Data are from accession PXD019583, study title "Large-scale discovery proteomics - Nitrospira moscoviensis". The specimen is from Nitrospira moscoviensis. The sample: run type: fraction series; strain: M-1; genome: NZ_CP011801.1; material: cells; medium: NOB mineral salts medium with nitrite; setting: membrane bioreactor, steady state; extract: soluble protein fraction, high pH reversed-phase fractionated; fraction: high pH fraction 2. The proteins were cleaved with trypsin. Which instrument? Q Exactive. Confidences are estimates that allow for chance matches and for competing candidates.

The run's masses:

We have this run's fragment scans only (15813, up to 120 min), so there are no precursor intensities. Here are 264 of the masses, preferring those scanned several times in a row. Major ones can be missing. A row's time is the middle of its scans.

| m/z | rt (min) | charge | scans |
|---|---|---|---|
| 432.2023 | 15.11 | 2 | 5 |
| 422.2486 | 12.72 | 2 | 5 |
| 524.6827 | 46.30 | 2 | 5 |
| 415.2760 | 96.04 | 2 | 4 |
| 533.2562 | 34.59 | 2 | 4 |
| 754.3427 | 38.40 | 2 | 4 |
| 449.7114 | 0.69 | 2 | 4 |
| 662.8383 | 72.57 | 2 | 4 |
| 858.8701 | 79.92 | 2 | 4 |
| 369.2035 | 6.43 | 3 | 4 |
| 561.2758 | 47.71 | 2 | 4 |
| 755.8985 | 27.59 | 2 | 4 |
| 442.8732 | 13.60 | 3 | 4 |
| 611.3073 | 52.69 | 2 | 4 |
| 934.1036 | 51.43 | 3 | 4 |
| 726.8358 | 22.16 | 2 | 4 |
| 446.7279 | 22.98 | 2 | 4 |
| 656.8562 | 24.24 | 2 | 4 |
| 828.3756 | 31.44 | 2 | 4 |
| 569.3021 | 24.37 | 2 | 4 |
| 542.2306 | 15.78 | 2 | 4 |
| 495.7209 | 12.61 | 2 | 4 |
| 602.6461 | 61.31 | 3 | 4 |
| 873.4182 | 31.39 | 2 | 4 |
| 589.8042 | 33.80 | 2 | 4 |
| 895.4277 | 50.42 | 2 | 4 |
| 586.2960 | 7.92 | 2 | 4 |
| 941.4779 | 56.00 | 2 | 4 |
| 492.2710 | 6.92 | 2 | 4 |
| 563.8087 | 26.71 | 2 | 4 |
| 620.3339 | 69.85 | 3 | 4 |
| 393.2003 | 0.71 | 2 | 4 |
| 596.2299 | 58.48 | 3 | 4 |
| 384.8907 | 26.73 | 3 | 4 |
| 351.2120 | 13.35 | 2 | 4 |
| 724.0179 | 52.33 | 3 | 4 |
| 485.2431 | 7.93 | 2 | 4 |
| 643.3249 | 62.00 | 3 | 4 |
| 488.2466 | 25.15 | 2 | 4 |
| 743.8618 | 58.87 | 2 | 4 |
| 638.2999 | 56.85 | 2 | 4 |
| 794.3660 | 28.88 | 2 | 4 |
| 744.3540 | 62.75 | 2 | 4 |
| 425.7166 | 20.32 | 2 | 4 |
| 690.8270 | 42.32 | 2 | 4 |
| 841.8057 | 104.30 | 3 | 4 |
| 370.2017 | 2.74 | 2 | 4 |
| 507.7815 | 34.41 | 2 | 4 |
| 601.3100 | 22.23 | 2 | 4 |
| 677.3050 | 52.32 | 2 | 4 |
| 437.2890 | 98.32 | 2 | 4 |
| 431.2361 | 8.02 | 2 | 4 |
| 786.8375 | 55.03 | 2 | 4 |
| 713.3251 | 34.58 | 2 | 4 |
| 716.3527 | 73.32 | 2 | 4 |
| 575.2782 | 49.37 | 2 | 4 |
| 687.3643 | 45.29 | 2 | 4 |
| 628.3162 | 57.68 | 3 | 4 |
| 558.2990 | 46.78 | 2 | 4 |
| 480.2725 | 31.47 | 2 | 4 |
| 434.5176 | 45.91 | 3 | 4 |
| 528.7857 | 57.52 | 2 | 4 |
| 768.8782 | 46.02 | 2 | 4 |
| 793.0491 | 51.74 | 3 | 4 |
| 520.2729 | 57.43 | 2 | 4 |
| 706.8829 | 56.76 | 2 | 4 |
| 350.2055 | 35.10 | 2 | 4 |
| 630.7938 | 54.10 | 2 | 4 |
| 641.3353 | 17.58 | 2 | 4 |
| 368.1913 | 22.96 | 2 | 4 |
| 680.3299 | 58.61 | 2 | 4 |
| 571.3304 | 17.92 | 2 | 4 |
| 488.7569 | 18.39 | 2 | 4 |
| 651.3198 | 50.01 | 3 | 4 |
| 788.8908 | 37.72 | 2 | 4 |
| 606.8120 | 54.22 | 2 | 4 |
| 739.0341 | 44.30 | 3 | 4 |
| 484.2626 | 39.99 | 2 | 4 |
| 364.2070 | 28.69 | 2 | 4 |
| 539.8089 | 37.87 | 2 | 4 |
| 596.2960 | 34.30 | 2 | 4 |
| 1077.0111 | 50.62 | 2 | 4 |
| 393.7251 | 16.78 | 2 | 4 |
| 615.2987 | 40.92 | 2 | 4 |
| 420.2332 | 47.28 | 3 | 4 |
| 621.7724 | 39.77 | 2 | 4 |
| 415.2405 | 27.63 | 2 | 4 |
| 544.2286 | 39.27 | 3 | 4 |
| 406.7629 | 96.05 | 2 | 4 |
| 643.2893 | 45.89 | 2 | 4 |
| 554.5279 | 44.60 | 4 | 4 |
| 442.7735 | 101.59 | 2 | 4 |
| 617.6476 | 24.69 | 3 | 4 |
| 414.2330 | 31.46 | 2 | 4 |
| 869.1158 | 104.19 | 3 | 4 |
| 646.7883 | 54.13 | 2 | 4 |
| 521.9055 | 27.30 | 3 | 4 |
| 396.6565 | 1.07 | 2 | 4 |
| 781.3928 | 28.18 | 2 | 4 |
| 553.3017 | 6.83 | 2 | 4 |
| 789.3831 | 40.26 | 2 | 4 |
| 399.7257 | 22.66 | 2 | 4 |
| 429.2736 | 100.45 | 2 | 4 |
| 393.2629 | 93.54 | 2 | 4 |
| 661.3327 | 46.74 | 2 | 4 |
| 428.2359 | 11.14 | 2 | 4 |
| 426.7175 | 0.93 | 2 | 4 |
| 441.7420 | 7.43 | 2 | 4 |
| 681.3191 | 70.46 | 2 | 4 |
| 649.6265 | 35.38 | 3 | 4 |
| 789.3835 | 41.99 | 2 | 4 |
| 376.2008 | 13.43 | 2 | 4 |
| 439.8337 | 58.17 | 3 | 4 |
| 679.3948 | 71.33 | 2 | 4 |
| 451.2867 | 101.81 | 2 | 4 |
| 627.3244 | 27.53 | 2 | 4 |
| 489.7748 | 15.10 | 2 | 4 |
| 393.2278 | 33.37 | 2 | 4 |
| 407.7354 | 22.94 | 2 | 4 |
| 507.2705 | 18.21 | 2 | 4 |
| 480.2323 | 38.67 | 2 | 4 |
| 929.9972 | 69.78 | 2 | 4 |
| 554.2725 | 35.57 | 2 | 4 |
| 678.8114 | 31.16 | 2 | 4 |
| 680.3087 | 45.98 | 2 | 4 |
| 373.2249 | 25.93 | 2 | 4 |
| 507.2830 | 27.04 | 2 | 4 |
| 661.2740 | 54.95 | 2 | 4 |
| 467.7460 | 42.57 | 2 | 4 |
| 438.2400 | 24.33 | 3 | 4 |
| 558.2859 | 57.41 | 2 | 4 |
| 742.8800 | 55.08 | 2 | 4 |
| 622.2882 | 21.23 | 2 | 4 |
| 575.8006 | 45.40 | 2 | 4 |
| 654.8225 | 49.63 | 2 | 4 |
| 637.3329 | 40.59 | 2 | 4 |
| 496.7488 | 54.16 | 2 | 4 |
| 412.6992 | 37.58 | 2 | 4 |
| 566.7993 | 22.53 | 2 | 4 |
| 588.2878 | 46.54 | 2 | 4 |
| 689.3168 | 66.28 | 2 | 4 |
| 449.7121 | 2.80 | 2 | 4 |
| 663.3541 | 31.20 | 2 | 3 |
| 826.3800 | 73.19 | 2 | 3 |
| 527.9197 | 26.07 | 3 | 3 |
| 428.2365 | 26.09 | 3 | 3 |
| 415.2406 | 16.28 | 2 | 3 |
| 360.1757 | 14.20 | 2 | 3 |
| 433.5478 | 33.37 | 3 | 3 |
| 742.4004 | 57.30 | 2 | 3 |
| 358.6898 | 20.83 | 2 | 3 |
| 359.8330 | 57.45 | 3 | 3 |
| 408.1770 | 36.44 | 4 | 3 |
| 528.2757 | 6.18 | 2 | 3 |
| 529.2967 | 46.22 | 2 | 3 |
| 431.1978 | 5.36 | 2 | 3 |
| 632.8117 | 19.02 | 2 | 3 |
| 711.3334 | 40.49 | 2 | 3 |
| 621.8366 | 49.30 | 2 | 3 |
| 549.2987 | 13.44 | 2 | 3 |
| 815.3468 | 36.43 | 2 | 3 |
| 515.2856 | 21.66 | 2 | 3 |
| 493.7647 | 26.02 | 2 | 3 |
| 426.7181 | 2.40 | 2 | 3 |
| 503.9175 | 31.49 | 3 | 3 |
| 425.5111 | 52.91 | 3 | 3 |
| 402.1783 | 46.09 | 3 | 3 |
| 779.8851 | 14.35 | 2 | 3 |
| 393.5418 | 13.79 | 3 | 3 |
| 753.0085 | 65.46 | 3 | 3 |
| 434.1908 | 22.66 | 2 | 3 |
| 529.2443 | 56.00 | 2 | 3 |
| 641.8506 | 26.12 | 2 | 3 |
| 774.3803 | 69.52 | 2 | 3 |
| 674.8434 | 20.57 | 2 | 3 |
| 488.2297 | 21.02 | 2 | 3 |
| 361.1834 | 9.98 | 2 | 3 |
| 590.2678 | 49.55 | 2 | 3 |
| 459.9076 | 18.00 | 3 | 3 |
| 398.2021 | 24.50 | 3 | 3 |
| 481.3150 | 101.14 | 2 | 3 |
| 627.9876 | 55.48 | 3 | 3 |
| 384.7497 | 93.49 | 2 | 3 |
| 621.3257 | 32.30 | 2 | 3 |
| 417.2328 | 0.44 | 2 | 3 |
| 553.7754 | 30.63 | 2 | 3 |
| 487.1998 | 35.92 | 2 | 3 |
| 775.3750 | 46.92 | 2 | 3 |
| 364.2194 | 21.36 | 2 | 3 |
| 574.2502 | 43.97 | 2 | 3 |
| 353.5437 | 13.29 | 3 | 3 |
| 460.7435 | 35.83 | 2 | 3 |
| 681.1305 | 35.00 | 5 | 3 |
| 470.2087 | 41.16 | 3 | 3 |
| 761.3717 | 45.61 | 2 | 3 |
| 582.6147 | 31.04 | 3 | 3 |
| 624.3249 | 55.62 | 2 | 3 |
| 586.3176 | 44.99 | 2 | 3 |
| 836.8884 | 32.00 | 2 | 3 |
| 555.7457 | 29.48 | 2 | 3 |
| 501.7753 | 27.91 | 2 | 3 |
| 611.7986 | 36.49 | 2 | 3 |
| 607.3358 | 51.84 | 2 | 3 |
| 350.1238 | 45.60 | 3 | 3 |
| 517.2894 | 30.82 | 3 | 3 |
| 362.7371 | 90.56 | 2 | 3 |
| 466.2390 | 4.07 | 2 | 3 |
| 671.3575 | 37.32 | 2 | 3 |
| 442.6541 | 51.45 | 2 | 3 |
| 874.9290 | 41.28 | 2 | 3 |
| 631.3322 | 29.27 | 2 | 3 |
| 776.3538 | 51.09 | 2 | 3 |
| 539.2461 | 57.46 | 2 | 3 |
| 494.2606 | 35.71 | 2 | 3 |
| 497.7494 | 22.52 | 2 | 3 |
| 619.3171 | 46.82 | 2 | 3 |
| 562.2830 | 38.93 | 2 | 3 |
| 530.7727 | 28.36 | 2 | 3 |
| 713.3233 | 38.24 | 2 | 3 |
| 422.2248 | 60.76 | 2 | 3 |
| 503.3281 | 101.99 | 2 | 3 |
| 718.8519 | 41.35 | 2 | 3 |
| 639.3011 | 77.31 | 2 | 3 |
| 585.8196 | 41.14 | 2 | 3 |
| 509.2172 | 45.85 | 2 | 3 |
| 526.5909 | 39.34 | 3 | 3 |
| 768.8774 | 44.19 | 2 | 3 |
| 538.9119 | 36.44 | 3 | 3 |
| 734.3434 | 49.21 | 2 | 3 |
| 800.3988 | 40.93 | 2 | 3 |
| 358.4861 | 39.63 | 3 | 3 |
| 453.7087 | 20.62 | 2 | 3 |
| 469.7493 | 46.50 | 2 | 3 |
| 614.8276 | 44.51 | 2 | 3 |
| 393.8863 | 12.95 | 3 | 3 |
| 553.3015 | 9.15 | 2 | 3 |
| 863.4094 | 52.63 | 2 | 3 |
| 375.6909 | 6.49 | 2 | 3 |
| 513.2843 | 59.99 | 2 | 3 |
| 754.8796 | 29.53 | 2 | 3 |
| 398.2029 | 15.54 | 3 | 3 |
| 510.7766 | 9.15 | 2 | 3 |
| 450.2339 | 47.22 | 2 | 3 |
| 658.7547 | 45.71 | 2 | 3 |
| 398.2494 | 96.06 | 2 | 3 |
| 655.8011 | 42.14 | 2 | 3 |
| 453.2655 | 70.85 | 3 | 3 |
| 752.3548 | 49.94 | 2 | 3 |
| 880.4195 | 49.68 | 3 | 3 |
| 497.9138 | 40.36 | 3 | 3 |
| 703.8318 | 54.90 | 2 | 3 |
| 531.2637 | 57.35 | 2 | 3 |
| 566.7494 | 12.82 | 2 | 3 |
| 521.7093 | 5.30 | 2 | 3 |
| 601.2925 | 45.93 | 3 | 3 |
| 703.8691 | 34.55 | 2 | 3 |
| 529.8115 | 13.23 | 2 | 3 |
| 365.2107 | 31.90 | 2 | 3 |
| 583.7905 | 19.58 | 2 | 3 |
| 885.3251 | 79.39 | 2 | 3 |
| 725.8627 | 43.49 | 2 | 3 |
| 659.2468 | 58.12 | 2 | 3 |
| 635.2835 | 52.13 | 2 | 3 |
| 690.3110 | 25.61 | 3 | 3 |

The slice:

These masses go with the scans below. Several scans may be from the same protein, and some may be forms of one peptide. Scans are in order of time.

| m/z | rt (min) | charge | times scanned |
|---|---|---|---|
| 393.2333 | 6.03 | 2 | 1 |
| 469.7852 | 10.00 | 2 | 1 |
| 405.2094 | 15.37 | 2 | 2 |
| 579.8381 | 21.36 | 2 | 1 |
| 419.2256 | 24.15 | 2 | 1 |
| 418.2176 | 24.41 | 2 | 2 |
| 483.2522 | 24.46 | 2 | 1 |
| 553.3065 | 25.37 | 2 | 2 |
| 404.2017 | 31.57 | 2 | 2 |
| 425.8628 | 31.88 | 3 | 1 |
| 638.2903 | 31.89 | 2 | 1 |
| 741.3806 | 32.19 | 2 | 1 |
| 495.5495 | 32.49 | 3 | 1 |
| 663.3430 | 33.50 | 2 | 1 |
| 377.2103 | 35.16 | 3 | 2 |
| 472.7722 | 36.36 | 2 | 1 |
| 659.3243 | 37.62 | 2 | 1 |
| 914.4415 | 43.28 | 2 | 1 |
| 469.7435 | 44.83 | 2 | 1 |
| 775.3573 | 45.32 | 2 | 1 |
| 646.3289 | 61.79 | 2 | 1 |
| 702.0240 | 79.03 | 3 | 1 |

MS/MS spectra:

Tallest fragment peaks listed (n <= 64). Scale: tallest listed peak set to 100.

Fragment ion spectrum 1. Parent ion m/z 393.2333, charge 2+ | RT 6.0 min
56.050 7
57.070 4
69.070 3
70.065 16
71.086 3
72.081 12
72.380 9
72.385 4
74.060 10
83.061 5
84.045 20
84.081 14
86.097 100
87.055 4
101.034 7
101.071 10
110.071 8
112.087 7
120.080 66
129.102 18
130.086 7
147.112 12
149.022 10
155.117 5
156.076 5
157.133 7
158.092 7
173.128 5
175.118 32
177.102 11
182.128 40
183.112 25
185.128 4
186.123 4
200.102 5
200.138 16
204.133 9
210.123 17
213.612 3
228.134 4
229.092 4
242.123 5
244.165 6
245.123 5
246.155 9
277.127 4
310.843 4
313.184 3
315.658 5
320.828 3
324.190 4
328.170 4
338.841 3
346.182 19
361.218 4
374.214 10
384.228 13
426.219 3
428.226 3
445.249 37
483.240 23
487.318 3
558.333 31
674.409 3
Marked peaks: [(72.081, "immonium V"), (84.045, "immonium Q-NH3"), (86.097, "immonium L/I"), (101.071, "a1"), (112.087, "immonium R-NH3"), (157.133, "internal IA-CO"), (158.092, "y1-NH3"), (175.118, "y1"), (185.128, "internal IA"), (200.102, "internal AQ"), (200.138, "a2"), (210.123, "b2-H2O"), (228.134, "b2"), (246.155, "y2"), (313.184, "internal IAQ"), (324.190, "b3-NH3"), (374.214, "y3"), (384.228, "p-H2O²⁺"), (428.226, "y4-NH3"), (445.249, "y4"), (558.333, "y5")]
Best hit: QVIAQAR (99%)

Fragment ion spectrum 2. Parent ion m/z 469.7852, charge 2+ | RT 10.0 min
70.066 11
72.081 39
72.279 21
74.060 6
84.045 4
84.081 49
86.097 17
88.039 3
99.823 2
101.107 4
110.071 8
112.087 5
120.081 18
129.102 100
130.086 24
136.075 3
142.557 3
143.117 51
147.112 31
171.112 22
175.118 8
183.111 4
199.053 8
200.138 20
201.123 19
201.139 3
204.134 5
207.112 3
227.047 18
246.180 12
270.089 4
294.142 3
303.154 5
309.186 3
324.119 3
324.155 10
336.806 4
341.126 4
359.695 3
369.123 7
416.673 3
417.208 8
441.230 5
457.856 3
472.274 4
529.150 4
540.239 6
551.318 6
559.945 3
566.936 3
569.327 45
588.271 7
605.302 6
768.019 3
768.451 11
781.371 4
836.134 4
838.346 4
Marked peaks: [(70.066, "immonium P"), (72.081, "immonium V"), (84.045, "immonium E-H2O"), (84.081, "immonium K-NH3"), (101.107, "immonium K"), (129.102, "y1-H2O"), (130.086, "y1-NH3"), (143.117, "a2"), (147.112, "y1"), (171.112, "b2"), (246.180, "y2"), (324.155, "internal PPE"), (472.274, "y4"), (551.318, "y5-H2O"), (569.327, "y5"), (768.451, "y7")]
Best hit: AVAKPPEVK (98%)

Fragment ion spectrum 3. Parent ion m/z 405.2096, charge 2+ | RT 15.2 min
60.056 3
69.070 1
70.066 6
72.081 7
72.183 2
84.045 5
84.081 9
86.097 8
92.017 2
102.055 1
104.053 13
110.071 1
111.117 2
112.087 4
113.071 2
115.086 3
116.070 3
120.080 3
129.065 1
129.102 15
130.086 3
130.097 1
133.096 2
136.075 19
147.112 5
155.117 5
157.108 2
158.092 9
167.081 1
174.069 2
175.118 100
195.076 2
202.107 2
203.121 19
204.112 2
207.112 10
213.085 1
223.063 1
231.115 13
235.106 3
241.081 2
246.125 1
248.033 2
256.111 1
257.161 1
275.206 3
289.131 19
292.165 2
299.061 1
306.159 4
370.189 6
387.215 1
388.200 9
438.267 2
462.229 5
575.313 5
Marked peaks: nothing assigned
Best hit: unidentified

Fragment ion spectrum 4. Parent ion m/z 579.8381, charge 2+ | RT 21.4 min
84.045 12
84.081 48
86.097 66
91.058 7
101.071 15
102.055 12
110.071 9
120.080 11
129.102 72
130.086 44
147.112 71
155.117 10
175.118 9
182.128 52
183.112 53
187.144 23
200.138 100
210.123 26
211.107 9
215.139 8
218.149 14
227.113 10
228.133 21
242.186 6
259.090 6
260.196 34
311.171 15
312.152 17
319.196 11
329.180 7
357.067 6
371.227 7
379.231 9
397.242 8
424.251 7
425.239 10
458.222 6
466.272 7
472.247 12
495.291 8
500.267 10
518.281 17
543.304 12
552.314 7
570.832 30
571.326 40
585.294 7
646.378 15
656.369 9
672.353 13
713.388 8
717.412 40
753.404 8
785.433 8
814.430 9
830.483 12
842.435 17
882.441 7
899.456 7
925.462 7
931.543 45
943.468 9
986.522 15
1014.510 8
Marked peaks: [(84.045, "immonium E-H2O"), (84.081, "immonium K-NH3"), (86.097, "immonium L/I"), (101.071, "a1"), (102.055, "immonium E"), (129.102, "y1-H2O"), (130.086, "y1-NH3"), (147.112, "y1"), (187.144, "internal TI-CO"), (200.138, "a2"), (210.123, "b2-H2O"), (211.107, "b2-NH3"), (215.139, "internal TI"), (228.133, "b2"), (242.186, "y2-H2O"), (259.090, "internal EE"), (260.196, "y2"), (311.171, "b3-H2O"), (312.152, "b3-NH3"), (329.180, "b3"), (371.227, "y3-H2O"), (424.251, "b4-H2O"), (425.239, "b4-NH3"), (458.222, "internal AKEE"), (466.272, "y8²⁺"), (495.291, "b5-H2O"), (500.267, "y4-H2O"), (518.281, "y4"), (570.832, "p-H2O²⁺"), (571.326, "p-NH3²⁺"), (646.378, "y5"), (717.412, "y6"), (753.404, "b7-NH3"), (931.543, "y8")]
Best hit: QVTIAKEELK (99%)
Likely also present: SRIDALGETAK, 2+, precursor 580.82. Ions: y2 218.149, y3 319.196, b4 472.247, b6 656.369, b7 713.388, b8 842.435

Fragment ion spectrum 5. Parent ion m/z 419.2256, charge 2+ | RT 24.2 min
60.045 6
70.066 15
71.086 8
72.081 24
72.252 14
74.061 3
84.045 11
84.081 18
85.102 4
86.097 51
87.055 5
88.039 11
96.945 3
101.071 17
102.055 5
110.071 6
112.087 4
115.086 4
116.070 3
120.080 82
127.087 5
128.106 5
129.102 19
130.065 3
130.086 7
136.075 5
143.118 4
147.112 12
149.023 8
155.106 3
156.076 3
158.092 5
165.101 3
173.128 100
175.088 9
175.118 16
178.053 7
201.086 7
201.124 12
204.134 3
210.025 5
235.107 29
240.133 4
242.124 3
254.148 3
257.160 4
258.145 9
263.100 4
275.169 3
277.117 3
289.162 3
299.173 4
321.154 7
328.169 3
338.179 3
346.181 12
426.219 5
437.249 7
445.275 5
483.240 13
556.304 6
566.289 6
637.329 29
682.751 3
Marked peaks: [(60.045, "a1"), (72.081, "immonium V"), (84.045, "immonium E-H2O"), (86.097, "immonium L/I"), (102.055, "immonium E"), (112.087, "immonium R-NH3"), (136.075, "immonium Y"), (158.092, "y1-NH3"), (173.128, "a2"), (175.118, "y1"), (201.124, "b2"), (254.148, "b3-H2O"), (321.154, "y2-NH3"), (338.179, "y2"), (437.249, "y3"), (566.289, "y4"), (637.329, "y5")]
Best hit: SIAEVYR (99%)

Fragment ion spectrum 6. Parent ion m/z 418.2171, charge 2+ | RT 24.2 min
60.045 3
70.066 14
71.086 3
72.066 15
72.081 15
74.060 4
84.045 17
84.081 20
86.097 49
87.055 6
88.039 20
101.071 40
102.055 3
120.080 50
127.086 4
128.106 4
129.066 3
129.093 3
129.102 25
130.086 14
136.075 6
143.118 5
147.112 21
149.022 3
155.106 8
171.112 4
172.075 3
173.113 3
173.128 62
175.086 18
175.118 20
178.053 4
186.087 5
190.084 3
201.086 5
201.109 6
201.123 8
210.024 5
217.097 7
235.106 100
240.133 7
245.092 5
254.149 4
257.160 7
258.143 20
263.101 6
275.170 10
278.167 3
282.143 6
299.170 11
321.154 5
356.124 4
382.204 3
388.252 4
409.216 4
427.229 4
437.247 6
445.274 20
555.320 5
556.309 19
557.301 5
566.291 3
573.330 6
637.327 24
Marked peaks: [(84.045, "immonium Q-NH3"), (84.081, "immonium K-NH3"), (86.097, "immonium L/I"), (88.039, "a1"), (101.071, "immonium Q"), (120.080, "immonium F"), (129.102, "y1-H2O"), (130.086, "y1-NH3"), (143.118, "internal GL-CO"), (147.112, "y1"), (171.112, "internal GL"), (186.087, "internal QG"), (235.106, "a2"), (245.092, "b2-H2O"), (257.160, "y2-H2O"), (258.143, "y2-NH3"), (263.101, "b2"), (275.170, "y2"), (299.170, "internal QGL"), (388.252, "y3"), (409.216, "p-H2O²⁺"), (427.229, "internal QGLQ"), (445.274, "y4"), (556.309, "y5-NH3"), (573.330, "y5")]
Best hit: DFQGLQK (98%)

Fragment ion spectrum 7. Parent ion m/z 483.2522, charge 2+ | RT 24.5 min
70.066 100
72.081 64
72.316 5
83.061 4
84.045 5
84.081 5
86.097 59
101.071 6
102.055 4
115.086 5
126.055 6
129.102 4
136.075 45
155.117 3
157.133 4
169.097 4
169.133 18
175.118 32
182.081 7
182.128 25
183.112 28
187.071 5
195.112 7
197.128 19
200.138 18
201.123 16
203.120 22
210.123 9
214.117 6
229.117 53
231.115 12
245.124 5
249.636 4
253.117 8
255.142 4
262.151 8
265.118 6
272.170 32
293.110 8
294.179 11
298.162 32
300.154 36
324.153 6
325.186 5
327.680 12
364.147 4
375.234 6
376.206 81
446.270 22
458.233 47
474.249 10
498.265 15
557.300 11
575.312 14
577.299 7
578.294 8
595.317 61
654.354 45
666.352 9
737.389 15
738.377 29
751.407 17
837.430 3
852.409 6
Marked peaks: [(72.081, "immonium V"), (84.045, "immonium E-H2O"), (86.097, "immonium L/I"), (101.071, "a1"), (102.055, "immonium E"), (136.075, "immonium Y"), (175.118, "y1"), (200.138, "a2"), (210.123, "b2-H2O"), (245.124, "y2-NH3"), (262.151, "y2"), (364.147, "internal YEA"), (375.234, "y3"), (446.270, "y4"), (474.249, "p-H2O²⁺"), (557.300, "y5-H2O"), (575.312, "y5"), (738.377, "y6")]
Best hit: QVYEAISR (99%)
Likely also present: LDAAPPEPR, 2+, precursor 483.26. Ions: b2 229.117, y2 272.170, b3 300.154, y4 498.265, y5 595.317, y6 666.352, y7 737.389

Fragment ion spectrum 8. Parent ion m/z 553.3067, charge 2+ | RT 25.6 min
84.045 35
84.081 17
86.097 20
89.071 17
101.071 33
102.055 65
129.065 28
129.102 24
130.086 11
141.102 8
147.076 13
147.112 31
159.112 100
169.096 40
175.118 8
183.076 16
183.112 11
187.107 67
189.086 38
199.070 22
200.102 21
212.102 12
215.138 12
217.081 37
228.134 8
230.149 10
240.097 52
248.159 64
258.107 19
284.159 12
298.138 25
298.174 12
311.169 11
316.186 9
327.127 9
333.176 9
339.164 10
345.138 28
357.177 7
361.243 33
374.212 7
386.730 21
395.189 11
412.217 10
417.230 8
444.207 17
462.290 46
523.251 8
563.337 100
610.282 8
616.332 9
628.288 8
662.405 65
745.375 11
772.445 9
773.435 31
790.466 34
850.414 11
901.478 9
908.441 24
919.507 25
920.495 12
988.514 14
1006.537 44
Marked peaks: [(84.045, "immonium E-H2O"), (84.081, "immonium K-NH3"), (86.097, "immonium L/I"), (101.071, "immonium Q"), (102.055, "immonium E"), (129.102, "y1-H2O"), (130.086, "y1-NH3"), (147.112, "y1"), (159.112, "a2"), (169.096, "b2-H2O"), (187.107, "b2"), (189.086, "internal SE-CO"), (199.070, "internal SE-H2O"), (215.138, "internal TL"), (217.081, "internal SE"), (228.134, "internal QV"), (230.149, "y2-H2O"), (240.097, "internal EQ-H2O"), (248.159, "y2"), (258.107, "internal EQ"), (298.138, "b3-H2O"), (298.174, "internal TTL-H2O"), (316.186, "internal TTL"), (327.127, "internal SEQ-H2O"), (339.164, "internal EQV-H2O"), (345.138, "internal SEQ"), (357.177, "internal EQV"), (361.243, "y3"), (386.730, "y7-H2O²⁺"), (417.230, "internal TTLT"), (444.207, "b4"), (462.290, "y4"), (563.337, "y5"), (662.405, "y6"), (745.375, "b7"), (773.435, "y7-NH3"), (790.466, "y7"), (919.507, "y8"), (1006.537, "y9")]
Best hit: VSEQVTTLTK (99%)

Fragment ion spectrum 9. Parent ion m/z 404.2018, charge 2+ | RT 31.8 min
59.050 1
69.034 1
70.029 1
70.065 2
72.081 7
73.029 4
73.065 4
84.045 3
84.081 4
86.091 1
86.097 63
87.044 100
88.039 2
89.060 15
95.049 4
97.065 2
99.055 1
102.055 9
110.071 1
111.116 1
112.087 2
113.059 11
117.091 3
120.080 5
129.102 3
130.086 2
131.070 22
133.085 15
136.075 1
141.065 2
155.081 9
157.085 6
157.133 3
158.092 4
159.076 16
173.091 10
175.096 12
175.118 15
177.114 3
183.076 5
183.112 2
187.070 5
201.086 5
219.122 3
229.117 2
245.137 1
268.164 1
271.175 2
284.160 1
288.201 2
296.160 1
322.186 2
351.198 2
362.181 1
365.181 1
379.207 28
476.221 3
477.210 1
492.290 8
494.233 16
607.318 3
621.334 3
Marked peaks: [(84.045, "immonium E-H2O"), (86.097, "immonium L/I"), (88.039, "immonium D"), (102.055, "a1"), (112.087, "immonium R-NH3"), (120.080, "immonium F"), (158.092, "y1-NH3"), (173.091, "a2"), (175.118, "y1"), (183.076, "b2-H2O"), (201.086, "b2"), (296.160, "b3-H2O"), (322.186, "y2"), (362.181, "y3-NH3"), (379.207, "y3"), (476.221, "y4-H2O"), (477.210, "y4-NH3"), (494.233, "y4"), (607.318, "y5")]
Best hit: EALDGFR (99%)

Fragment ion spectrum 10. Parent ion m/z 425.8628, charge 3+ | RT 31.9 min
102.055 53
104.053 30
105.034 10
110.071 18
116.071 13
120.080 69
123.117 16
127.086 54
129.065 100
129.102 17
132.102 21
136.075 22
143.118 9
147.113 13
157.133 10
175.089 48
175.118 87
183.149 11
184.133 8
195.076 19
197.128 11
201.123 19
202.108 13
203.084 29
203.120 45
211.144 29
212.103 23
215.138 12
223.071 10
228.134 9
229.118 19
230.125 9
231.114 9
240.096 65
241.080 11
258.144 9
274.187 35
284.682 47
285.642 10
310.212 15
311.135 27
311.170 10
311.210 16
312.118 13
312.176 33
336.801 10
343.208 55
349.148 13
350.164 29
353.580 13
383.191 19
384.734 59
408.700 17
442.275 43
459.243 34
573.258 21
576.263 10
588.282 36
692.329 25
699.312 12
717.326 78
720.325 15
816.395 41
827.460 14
Marked peaks: [(102.055, "a1"), (104.053, "immonium M"), (110.071, "immonium H"), (120.080, "immonium F"), (175.118, "y1"), (230.125, "y3²⁺"), (240.096, "b2-H2O"), (241.080, "b2-NH3"), (285.642, "y4-H2O²⁺"), (311.135, "b3-H2O"), (312.118, "b3-NH3"), (312.176, "y2"), (350.164, "y5-H2O²⁺"), (408.700, "y6²⁺"), (459.243, "y3"), (588.282, "y4"), (699.312, "y5-H2O"), (717.326, "y5"), (816.395, "y6")]
Best hit: EQAMVEEFHR (99%)

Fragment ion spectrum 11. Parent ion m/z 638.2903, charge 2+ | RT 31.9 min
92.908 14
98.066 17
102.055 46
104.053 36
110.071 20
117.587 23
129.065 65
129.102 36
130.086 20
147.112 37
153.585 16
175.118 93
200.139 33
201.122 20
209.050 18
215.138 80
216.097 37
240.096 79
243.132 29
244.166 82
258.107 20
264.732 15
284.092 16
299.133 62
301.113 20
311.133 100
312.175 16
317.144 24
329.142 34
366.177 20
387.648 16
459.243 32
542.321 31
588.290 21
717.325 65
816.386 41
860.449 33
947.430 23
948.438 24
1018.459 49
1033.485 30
Same neutral mass as scan 10, at another charge and at about the same time. The peaks in common include scan 10's y1, y2, y3, y4, y5 and y6.
Marked peaks: [(102.055, "a1"), (104.053, "immonium M"), (110.071, "immonium H"), (175.118, "y1"), (240.096, "b2-H2O"), (258.107, "b2"), (311.133, "b3-H2O"), (312.175, "y2"), (329.142, "b3"), (459.243, "y3"), (588.290, "y4"), (717.325, "y5"), (816.386, "y6"), (947.430, "y7"), (948.438, "y7 isotope"), (1018.459, "y8")]
Best hit: EQAMVEEFHR (99%)

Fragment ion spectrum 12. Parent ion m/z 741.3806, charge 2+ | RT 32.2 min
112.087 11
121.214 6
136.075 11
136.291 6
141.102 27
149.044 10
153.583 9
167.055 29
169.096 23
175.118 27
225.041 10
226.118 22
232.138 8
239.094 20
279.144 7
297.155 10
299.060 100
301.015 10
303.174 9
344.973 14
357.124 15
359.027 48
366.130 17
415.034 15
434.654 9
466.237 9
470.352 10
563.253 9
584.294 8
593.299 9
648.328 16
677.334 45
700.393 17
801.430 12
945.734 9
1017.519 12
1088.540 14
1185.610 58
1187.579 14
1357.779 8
Marked peaks: [(112.087, "immonium R-NH3"), (141.102, "a2"), (169.096, "b2"), (175.118, "y1"), (279.144, "b3-H2O"), (297.155, "b3"), (584.294, "y11-H2O²⁺"), (593.299, "y11²⁺"), (648.328, "y12-H2O²⁺"), (700.393, "y6"), (1017.519, "y9"), (1088.540, "y10"), (1185.610, "y11")]
Best hit: APQPASETPTEVVR (90%)

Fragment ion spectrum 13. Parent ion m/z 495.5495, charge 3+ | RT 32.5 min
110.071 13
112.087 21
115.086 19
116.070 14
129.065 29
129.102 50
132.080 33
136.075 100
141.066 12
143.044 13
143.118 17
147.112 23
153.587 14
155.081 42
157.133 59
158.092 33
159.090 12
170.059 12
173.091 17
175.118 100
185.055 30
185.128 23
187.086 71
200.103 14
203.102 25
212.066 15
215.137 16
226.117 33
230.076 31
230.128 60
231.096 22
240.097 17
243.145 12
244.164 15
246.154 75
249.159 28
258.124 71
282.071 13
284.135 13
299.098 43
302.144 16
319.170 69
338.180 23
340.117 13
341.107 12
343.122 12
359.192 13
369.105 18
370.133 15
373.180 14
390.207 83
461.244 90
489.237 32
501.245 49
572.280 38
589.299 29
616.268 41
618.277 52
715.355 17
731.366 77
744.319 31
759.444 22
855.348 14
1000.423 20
Marked peaks: [(112.087, "immonium R-NH3"), (136.075, "immonium Y"), (158.092, "y1-NH3"), (175.118, "y1"), (212.066, "b2-H2O"), (226.117, "internal APG"), (230.076, "b2"), (299.098, "b3-H2O"), (338.180, "y2"), (370.133, "b4-H2O"), (501.245, "y3"), (616.268, "y4"), (744.319, "y5"), (855.348, "y6-NH3")]
Best hit: DNSAPGAQQDYYR (99%)

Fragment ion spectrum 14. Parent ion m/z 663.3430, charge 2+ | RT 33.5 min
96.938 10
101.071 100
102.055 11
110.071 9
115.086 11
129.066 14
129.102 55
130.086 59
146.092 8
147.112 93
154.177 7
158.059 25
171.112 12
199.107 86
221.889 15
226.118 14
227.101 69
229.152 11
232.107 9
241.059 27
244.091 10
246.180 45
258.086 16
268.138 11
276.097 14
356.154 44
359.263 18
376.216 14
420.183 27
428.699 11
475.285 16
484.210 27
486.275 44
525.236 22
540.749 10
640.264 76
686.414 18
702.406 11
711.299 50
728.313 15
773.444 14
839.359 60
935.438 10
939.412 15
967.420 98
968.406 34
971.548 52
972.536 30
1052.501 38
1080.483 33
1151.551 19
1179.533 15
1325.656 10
Marked peaks: [(101.071, "immonium Q"), (102.055, "immonium E"), (129.102, "y1-H2O"), (130.086, "y1-NH3"), (147.112, "y1"), (229.152, "y2-NH3"), (246.180, "y2"), (268.138, "b2"), (356.154, "b7²⁺"), (359.263, "y3"), (420.183, "b8²⁺"), (484.210, "b9²⁺"), (525.236, "b5"), (540.749, "b10²⁺"), (640.264, "b6"), (686.414, "y6"), (711.299, "b7"), (839.359, "b8"), (967.420, "b9")]
Best hit: (pyro)-QRGAEDAQQLVK (99%)
Likely also present: GAPEPTAVQSLQK, 2+, precursor 663.36. Ions: b2 129.066, b3 226.118, y4 475.285, y6 702.406, y7 773.444, y9 971.548

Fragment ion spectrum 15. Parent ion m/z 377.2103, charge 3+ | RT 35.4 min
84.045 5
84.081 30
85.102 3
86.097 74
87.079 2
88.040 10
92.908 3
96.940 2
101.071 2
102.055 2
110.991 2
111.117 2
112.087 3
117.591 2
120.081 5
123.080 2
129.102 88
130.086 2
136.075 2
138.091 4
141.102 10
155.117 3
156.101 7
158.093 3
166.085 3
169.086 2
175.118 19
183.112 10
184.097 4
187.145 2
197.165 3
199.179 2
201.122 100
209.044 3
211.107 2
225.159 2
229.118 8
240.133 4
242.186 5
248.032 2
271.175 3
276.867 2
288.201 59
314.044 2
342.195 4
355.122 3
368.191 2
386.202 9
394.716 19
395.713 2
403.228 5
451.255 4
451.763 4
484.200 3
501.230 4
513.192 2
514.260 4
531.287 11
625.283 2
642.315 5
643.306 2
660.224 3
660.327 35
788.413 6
Marked peaks: [(84.045, "immonium E-H2O"), (84.081, "immonium K-NH3"), (86.097, "immonium L/I"), (88.040, "a1"), (101.071, "immonium Q"), (102.055, "immonium E"), (112.087, "immonium R-NH3"), (158.093, "y1-NH3"), (175.118, "y1"), (201.122, "a2"), (211.107, "b2-H2O"), (229.118, "b2"), (242.186, "internal LK"), (271.175, "y2-NH3"), (288.201, "y2"), (386.202, "y3-NH3"), (394.716, "y6²⁺"), (403.228, "y3"), (451.255, "y7²⁺"), (501.230, "internal KEQD"), (514.260, "y4-NH3"), (531.287, "y4"), (642.315, "y5-H2O"), (643.306, "y5-NH3"), (660.327, "y5")]
Best hit: DLLKEQDLR (99%)

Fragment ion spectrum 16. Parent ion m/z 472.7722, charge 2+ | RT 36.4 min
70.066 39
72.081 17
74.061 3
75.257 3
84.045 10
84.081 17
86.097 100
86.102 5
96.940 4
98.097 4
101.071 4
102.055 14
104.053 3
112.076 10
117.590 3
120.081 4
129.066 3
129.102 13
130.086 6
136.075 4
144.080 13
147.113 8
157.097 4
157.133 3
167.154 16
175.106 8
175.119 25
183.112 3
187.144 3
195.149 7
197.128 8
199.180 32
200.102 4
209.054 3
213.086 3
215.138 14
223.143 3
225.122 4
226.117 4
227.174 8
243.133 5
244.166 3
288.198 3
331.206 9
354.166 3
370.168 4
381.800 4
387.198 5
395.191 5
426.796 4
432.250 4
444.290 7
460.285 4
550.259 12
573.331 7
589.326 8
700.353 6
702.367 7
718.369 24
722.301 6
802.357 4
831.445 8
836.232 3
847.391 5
Marked peaks: [(74.061, "immonium T"), (84.045, "immonium E-H2O"), (86.097, "immonium L/I"), (102.055, "immonium E"), (175.119, "y1"), (199.180, "a2"), (227.174, "b2"), (288.198, "y2"), (460.285, "y4"), (589.326, "y5"), (700.353, "y6-H2O"), (718.369, "y6"), (831.445, "y7")]
Best hit: LLEETALR (99%)

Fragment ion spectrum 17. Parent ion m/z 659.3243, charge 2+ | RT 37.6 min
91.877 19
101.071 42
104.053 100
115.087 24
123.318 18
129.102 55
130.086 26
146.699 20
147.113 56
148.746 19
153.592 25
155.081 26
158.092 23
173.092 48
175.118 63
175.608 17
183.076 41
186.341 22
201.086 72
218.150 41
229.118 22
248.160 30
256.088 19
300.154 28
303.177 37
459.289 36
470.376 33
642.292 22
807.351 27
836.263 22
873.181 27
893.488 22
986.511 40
Marked peaks: [(101.071, "immonium Q"), (104.053, "immonium M"), (129.102, "y1-H2O"), (130.086, "y1-NH3"), (147.113, "y1"), (173.092, "a2"), (183.076, "b2-H2O"), (201.086, "b2"), (218.150, "y2"), (459.289, "y5"), (986.511, "y10")]
Best hit: EAMGQDNLAAVAK (90%)

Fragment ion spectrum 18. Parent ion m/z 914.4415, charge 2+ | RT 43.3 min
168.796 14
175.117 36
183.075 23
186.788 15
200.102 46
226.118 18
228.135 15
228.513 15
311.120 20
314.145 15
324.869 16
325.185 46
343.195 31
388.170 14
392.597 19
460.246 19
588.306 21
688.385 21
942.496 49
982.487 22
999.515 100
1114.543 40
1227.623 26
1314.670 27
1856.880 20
Marked peaks: [(175.117, "y1"), (183.075, "b2-NH3"), (200.102, "b2"), (314.145, "internal QAN"), (460.246, "y4"), (588.306, "y5"), (942.496, "y9"), (982.487, "y10-NH3"), (999.515, "y10"), (1114.543, "y11"), (1227.623, "y12"), (1314.670, "y13")]
Best hit: AQANESLDGPSAVQVADR (99%)

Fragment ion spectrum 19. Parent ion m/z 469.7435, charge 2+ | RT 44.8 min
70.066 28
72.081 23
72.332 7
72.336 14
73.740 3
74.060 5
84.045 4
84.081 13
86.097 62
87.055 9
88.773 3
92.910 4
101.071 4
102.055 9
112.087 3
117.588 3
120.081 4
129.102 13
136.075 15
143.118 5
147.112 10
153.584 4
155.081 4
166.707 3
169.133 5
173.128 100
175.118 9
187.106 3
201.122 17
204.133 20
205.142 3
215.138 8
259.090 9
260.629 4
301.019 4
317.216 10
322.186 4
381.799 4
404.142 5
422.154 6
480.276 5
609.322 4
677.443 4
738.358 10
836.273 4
Marked peaks: [(84.045, "immonium E-H2O"), (84.081, "immonium K-NH3"), (86.097, "immonium L/I"), (102.055, "immonium E"), (129.102, "y1-H2O"), (136.075, "immonium Y"), (147.112, "y1"), (173.128, "a2"), (187.106, "y2-NH3"), (201.122, "b2"), (204.133, "y2"), (259.090, "internal EE"), (317.216, "y3"), (404.142, "internal EEY-H2O"), (422.154, "internal EEY"), (480.276, "y4"), (609.322, "y5"), (738.358, "y6")]
Best hit: SLEEYLGK (99%)

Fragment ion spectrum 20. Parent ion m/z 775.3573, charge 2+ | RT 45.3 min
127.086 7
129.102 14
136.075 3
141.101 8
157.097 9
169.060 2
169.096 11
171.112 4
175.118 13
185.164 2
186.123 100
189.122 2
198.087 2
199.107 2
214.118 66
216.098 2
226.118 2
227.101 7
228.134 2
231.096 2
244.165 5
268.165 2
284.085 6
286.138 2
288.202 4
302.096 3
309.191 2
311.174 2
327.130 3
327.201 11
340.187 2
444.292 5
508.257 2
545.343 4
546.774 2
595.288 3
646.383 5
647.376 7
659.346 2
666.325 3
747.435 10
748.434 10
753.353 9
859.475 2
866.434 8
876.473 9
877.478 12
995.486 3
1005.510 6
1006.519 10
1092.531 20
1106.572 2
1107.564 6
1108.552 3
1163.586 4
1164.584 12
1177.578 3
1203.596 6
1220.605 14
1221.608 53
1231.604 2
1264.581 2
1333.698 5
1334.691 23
Marked peaks: [(129.102, "a2"), (157.097, "b2"), (175.118, "y1"), (286.138, "b3"), (508.257, "y4"), (546.774, "y10²⁺"), (595.288, "y5"), (666.325, "y6"), (753.353, "y7"), (866.434, "y8"), (995.486, "y9"), (1092.531, "y10"), (1264.581, "y12")]
Best hit: GVEGDPELSASMTTR (99%)
Likely also present: NVIGGTEETTTGVIR, 2+, precursor 773.90. Ions: b2 214.118, y2 288.202, b3 327.201, y4 444.292, y5 545.343, y6 646.383, y7 747.435, y8 876.473, y10 1106.572, y11 1163.586, y12 1220.605, y13 1333.698

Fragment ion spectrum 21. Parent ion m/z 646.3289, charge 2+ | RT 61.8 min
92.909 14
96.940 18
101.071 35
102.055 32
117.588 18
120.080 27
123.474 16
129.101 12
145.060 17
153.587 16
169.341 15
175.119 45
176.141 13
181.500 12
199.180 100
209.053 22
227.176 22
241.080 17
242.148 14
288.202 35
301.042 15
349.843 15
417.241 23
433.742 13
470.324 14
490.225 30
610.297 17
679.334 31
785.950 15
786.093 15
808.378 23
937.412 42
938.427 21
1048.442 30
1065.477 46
Marked peaks: [(101.071, "immonium Q"), (102.055, "immonium E"), (120.080, "immonium F"), (175.119, "y1"), (199.180, "a2"), (227.176, "b2"), (242.148, "internal IQ"), (288.202, "y2"), (417.241, "y3"), (679.334, "y5"), (808.378, "y6"), (937.412, "y7"), (1048.442, "y8-NH3"), (1065.477, "y8")]
Best hit: LIQEEFDELR (99%)

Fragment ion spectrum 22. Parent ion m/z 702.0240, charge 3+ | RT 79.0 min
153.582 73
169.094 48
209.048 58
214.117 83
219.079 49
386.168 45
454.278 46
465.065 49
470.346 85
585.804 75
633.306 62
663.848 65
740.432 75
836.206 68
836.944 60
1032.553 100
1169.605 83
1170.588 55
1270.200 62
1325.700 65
Marked peaks: [(214.117, "b2"), (740.432, "y6"), (836.944, "y14²⁺"), (1032.553, "y8"), (1169.605, "y9"), (1325.700, "y11")]
Best hit: VNSMFSLGVHYEHLLTTR (90%)

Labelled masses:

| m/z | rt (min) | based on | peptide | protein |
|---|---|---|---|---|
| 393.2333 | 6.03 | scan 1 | QVIAQAR | gmhA |
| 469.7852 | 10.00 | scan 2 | AVAKPPEVK | LemA family protein (A0A0K2GJ93) |
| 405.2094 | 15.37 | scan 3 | not assigned | - |
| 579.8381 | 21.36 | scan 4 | QVTIAKEELK | Sulfurtransferase (A0A0K2GGM9) |
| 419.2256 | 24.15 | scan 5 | SIAEVYR | gmhA |
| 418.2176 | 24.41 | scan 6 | DFQGLQK | Sulfurtransferase (A0A0K2GGM9) |
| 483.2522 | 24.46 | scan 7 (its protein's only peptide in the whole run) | QVYEAISR | S23 ribosomal protein (A0A0K2GG34) (rests on one peptide) |
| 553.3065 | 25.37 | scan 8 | VSEQVTTLTK | ihfB |
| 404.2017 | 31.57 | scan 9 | EALDGFR | precorrin-2 dehydrogenase (A0A0K2GB39) |
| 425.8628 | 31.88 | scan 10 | EQAMVEEFHR | Phosphoribosyl-ATP pyrophosphohydrolase (A0A0K2G8C6) |
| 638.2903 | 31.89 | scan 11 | EQAMVEEFHR | Phosphoribosyl-ATP pyrophosphohydrolase (A0A0K2G8C6) |
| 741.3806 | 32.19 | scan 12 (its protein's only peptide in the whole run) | APQPASETPTEVVR | Putative Toluene tolerance-type auxiliary component of ABC-type transport system (A0A0K2GHH4) (rests on one peptide) |
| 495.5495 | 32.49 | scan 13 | DNSAPGAQQDYYR | Uncharacterized protein (A0A0K2G9Z6) |
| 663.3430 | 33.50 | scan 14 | (pyro)-QRGAEDAQQLVK | Putative RsbT co-antagonist protein rsbRA (A0A0K2GE18) |
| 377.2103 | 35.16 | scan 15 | DLLKEQDLR | Putative RsbT co-antagonist protein rsbRA (A0A0K2GE18) |
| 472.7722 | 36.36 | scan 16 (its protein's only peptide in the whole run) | LLEETALR | lipB (rests on one peptide) |
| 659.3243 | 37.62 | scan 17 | EAMGQDNLAAVAK | Phosphoribosyl-ATP pyrophosphohydrolase (A0A0K2G8C6) |
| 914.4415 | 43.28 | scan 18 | AQANESLDGPSAVQVADR | Putative RNA polymerase sigma factor, sigma-24-like protein (A0A0K2GD37) |
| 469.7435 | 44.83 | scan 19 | SLEEYLGK | Sulfurtransferase (A0A0K2GGM9) |
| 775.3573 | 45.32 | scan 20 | GVEGDPELSASMTTR | trpD |
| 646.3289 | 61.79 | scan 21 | LIQEEFDELR | Phosphoribosyl-ATP pyrophosphohydrolase (A0A0K2G8C6) |
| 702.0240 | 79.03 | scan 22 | VNSMFSLGVHYEHLLTTR | Uncharacterized protein (A0A0K2G9Z6) |

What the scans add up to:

- Scans 1 and 5: 2 peptides of Phosphoheptose isomerase (gmhA, A0A088ND31). These scans cover residues 60-66 and 129-135 of its 229 residues.
- Scans 4, 6 and 19: 3 peptides of Sulfurtransferase (NITMOv2_3597, A0A0K2GGM9). These scans cover residues 146-155, 172-179 and 275-281 of its 292 residues.
- Scans 10, 11, 17 and 21: 3 peptides of Phosphoribosyl-ATP pyrophosphohydrolase (NITMOv2_0416, A0A0K2G8C6). These scans cover residues 4-13 and 37-59 of its 143 residues.
- Scans 13 and 22: 2 peptides of Uncharacterized protein (NITMOv2_1266, A0A0K2G9Z6). These scans cover residues 253-283 of its 322 residues.
- Scans 14 and 15: 2 peptides of Putative RsbT co-antagonist protein rsbRA (NITMOv2_2687, A0A0K2GE18). These scans cover residues 35-43 and 109-120 of its 284 residues.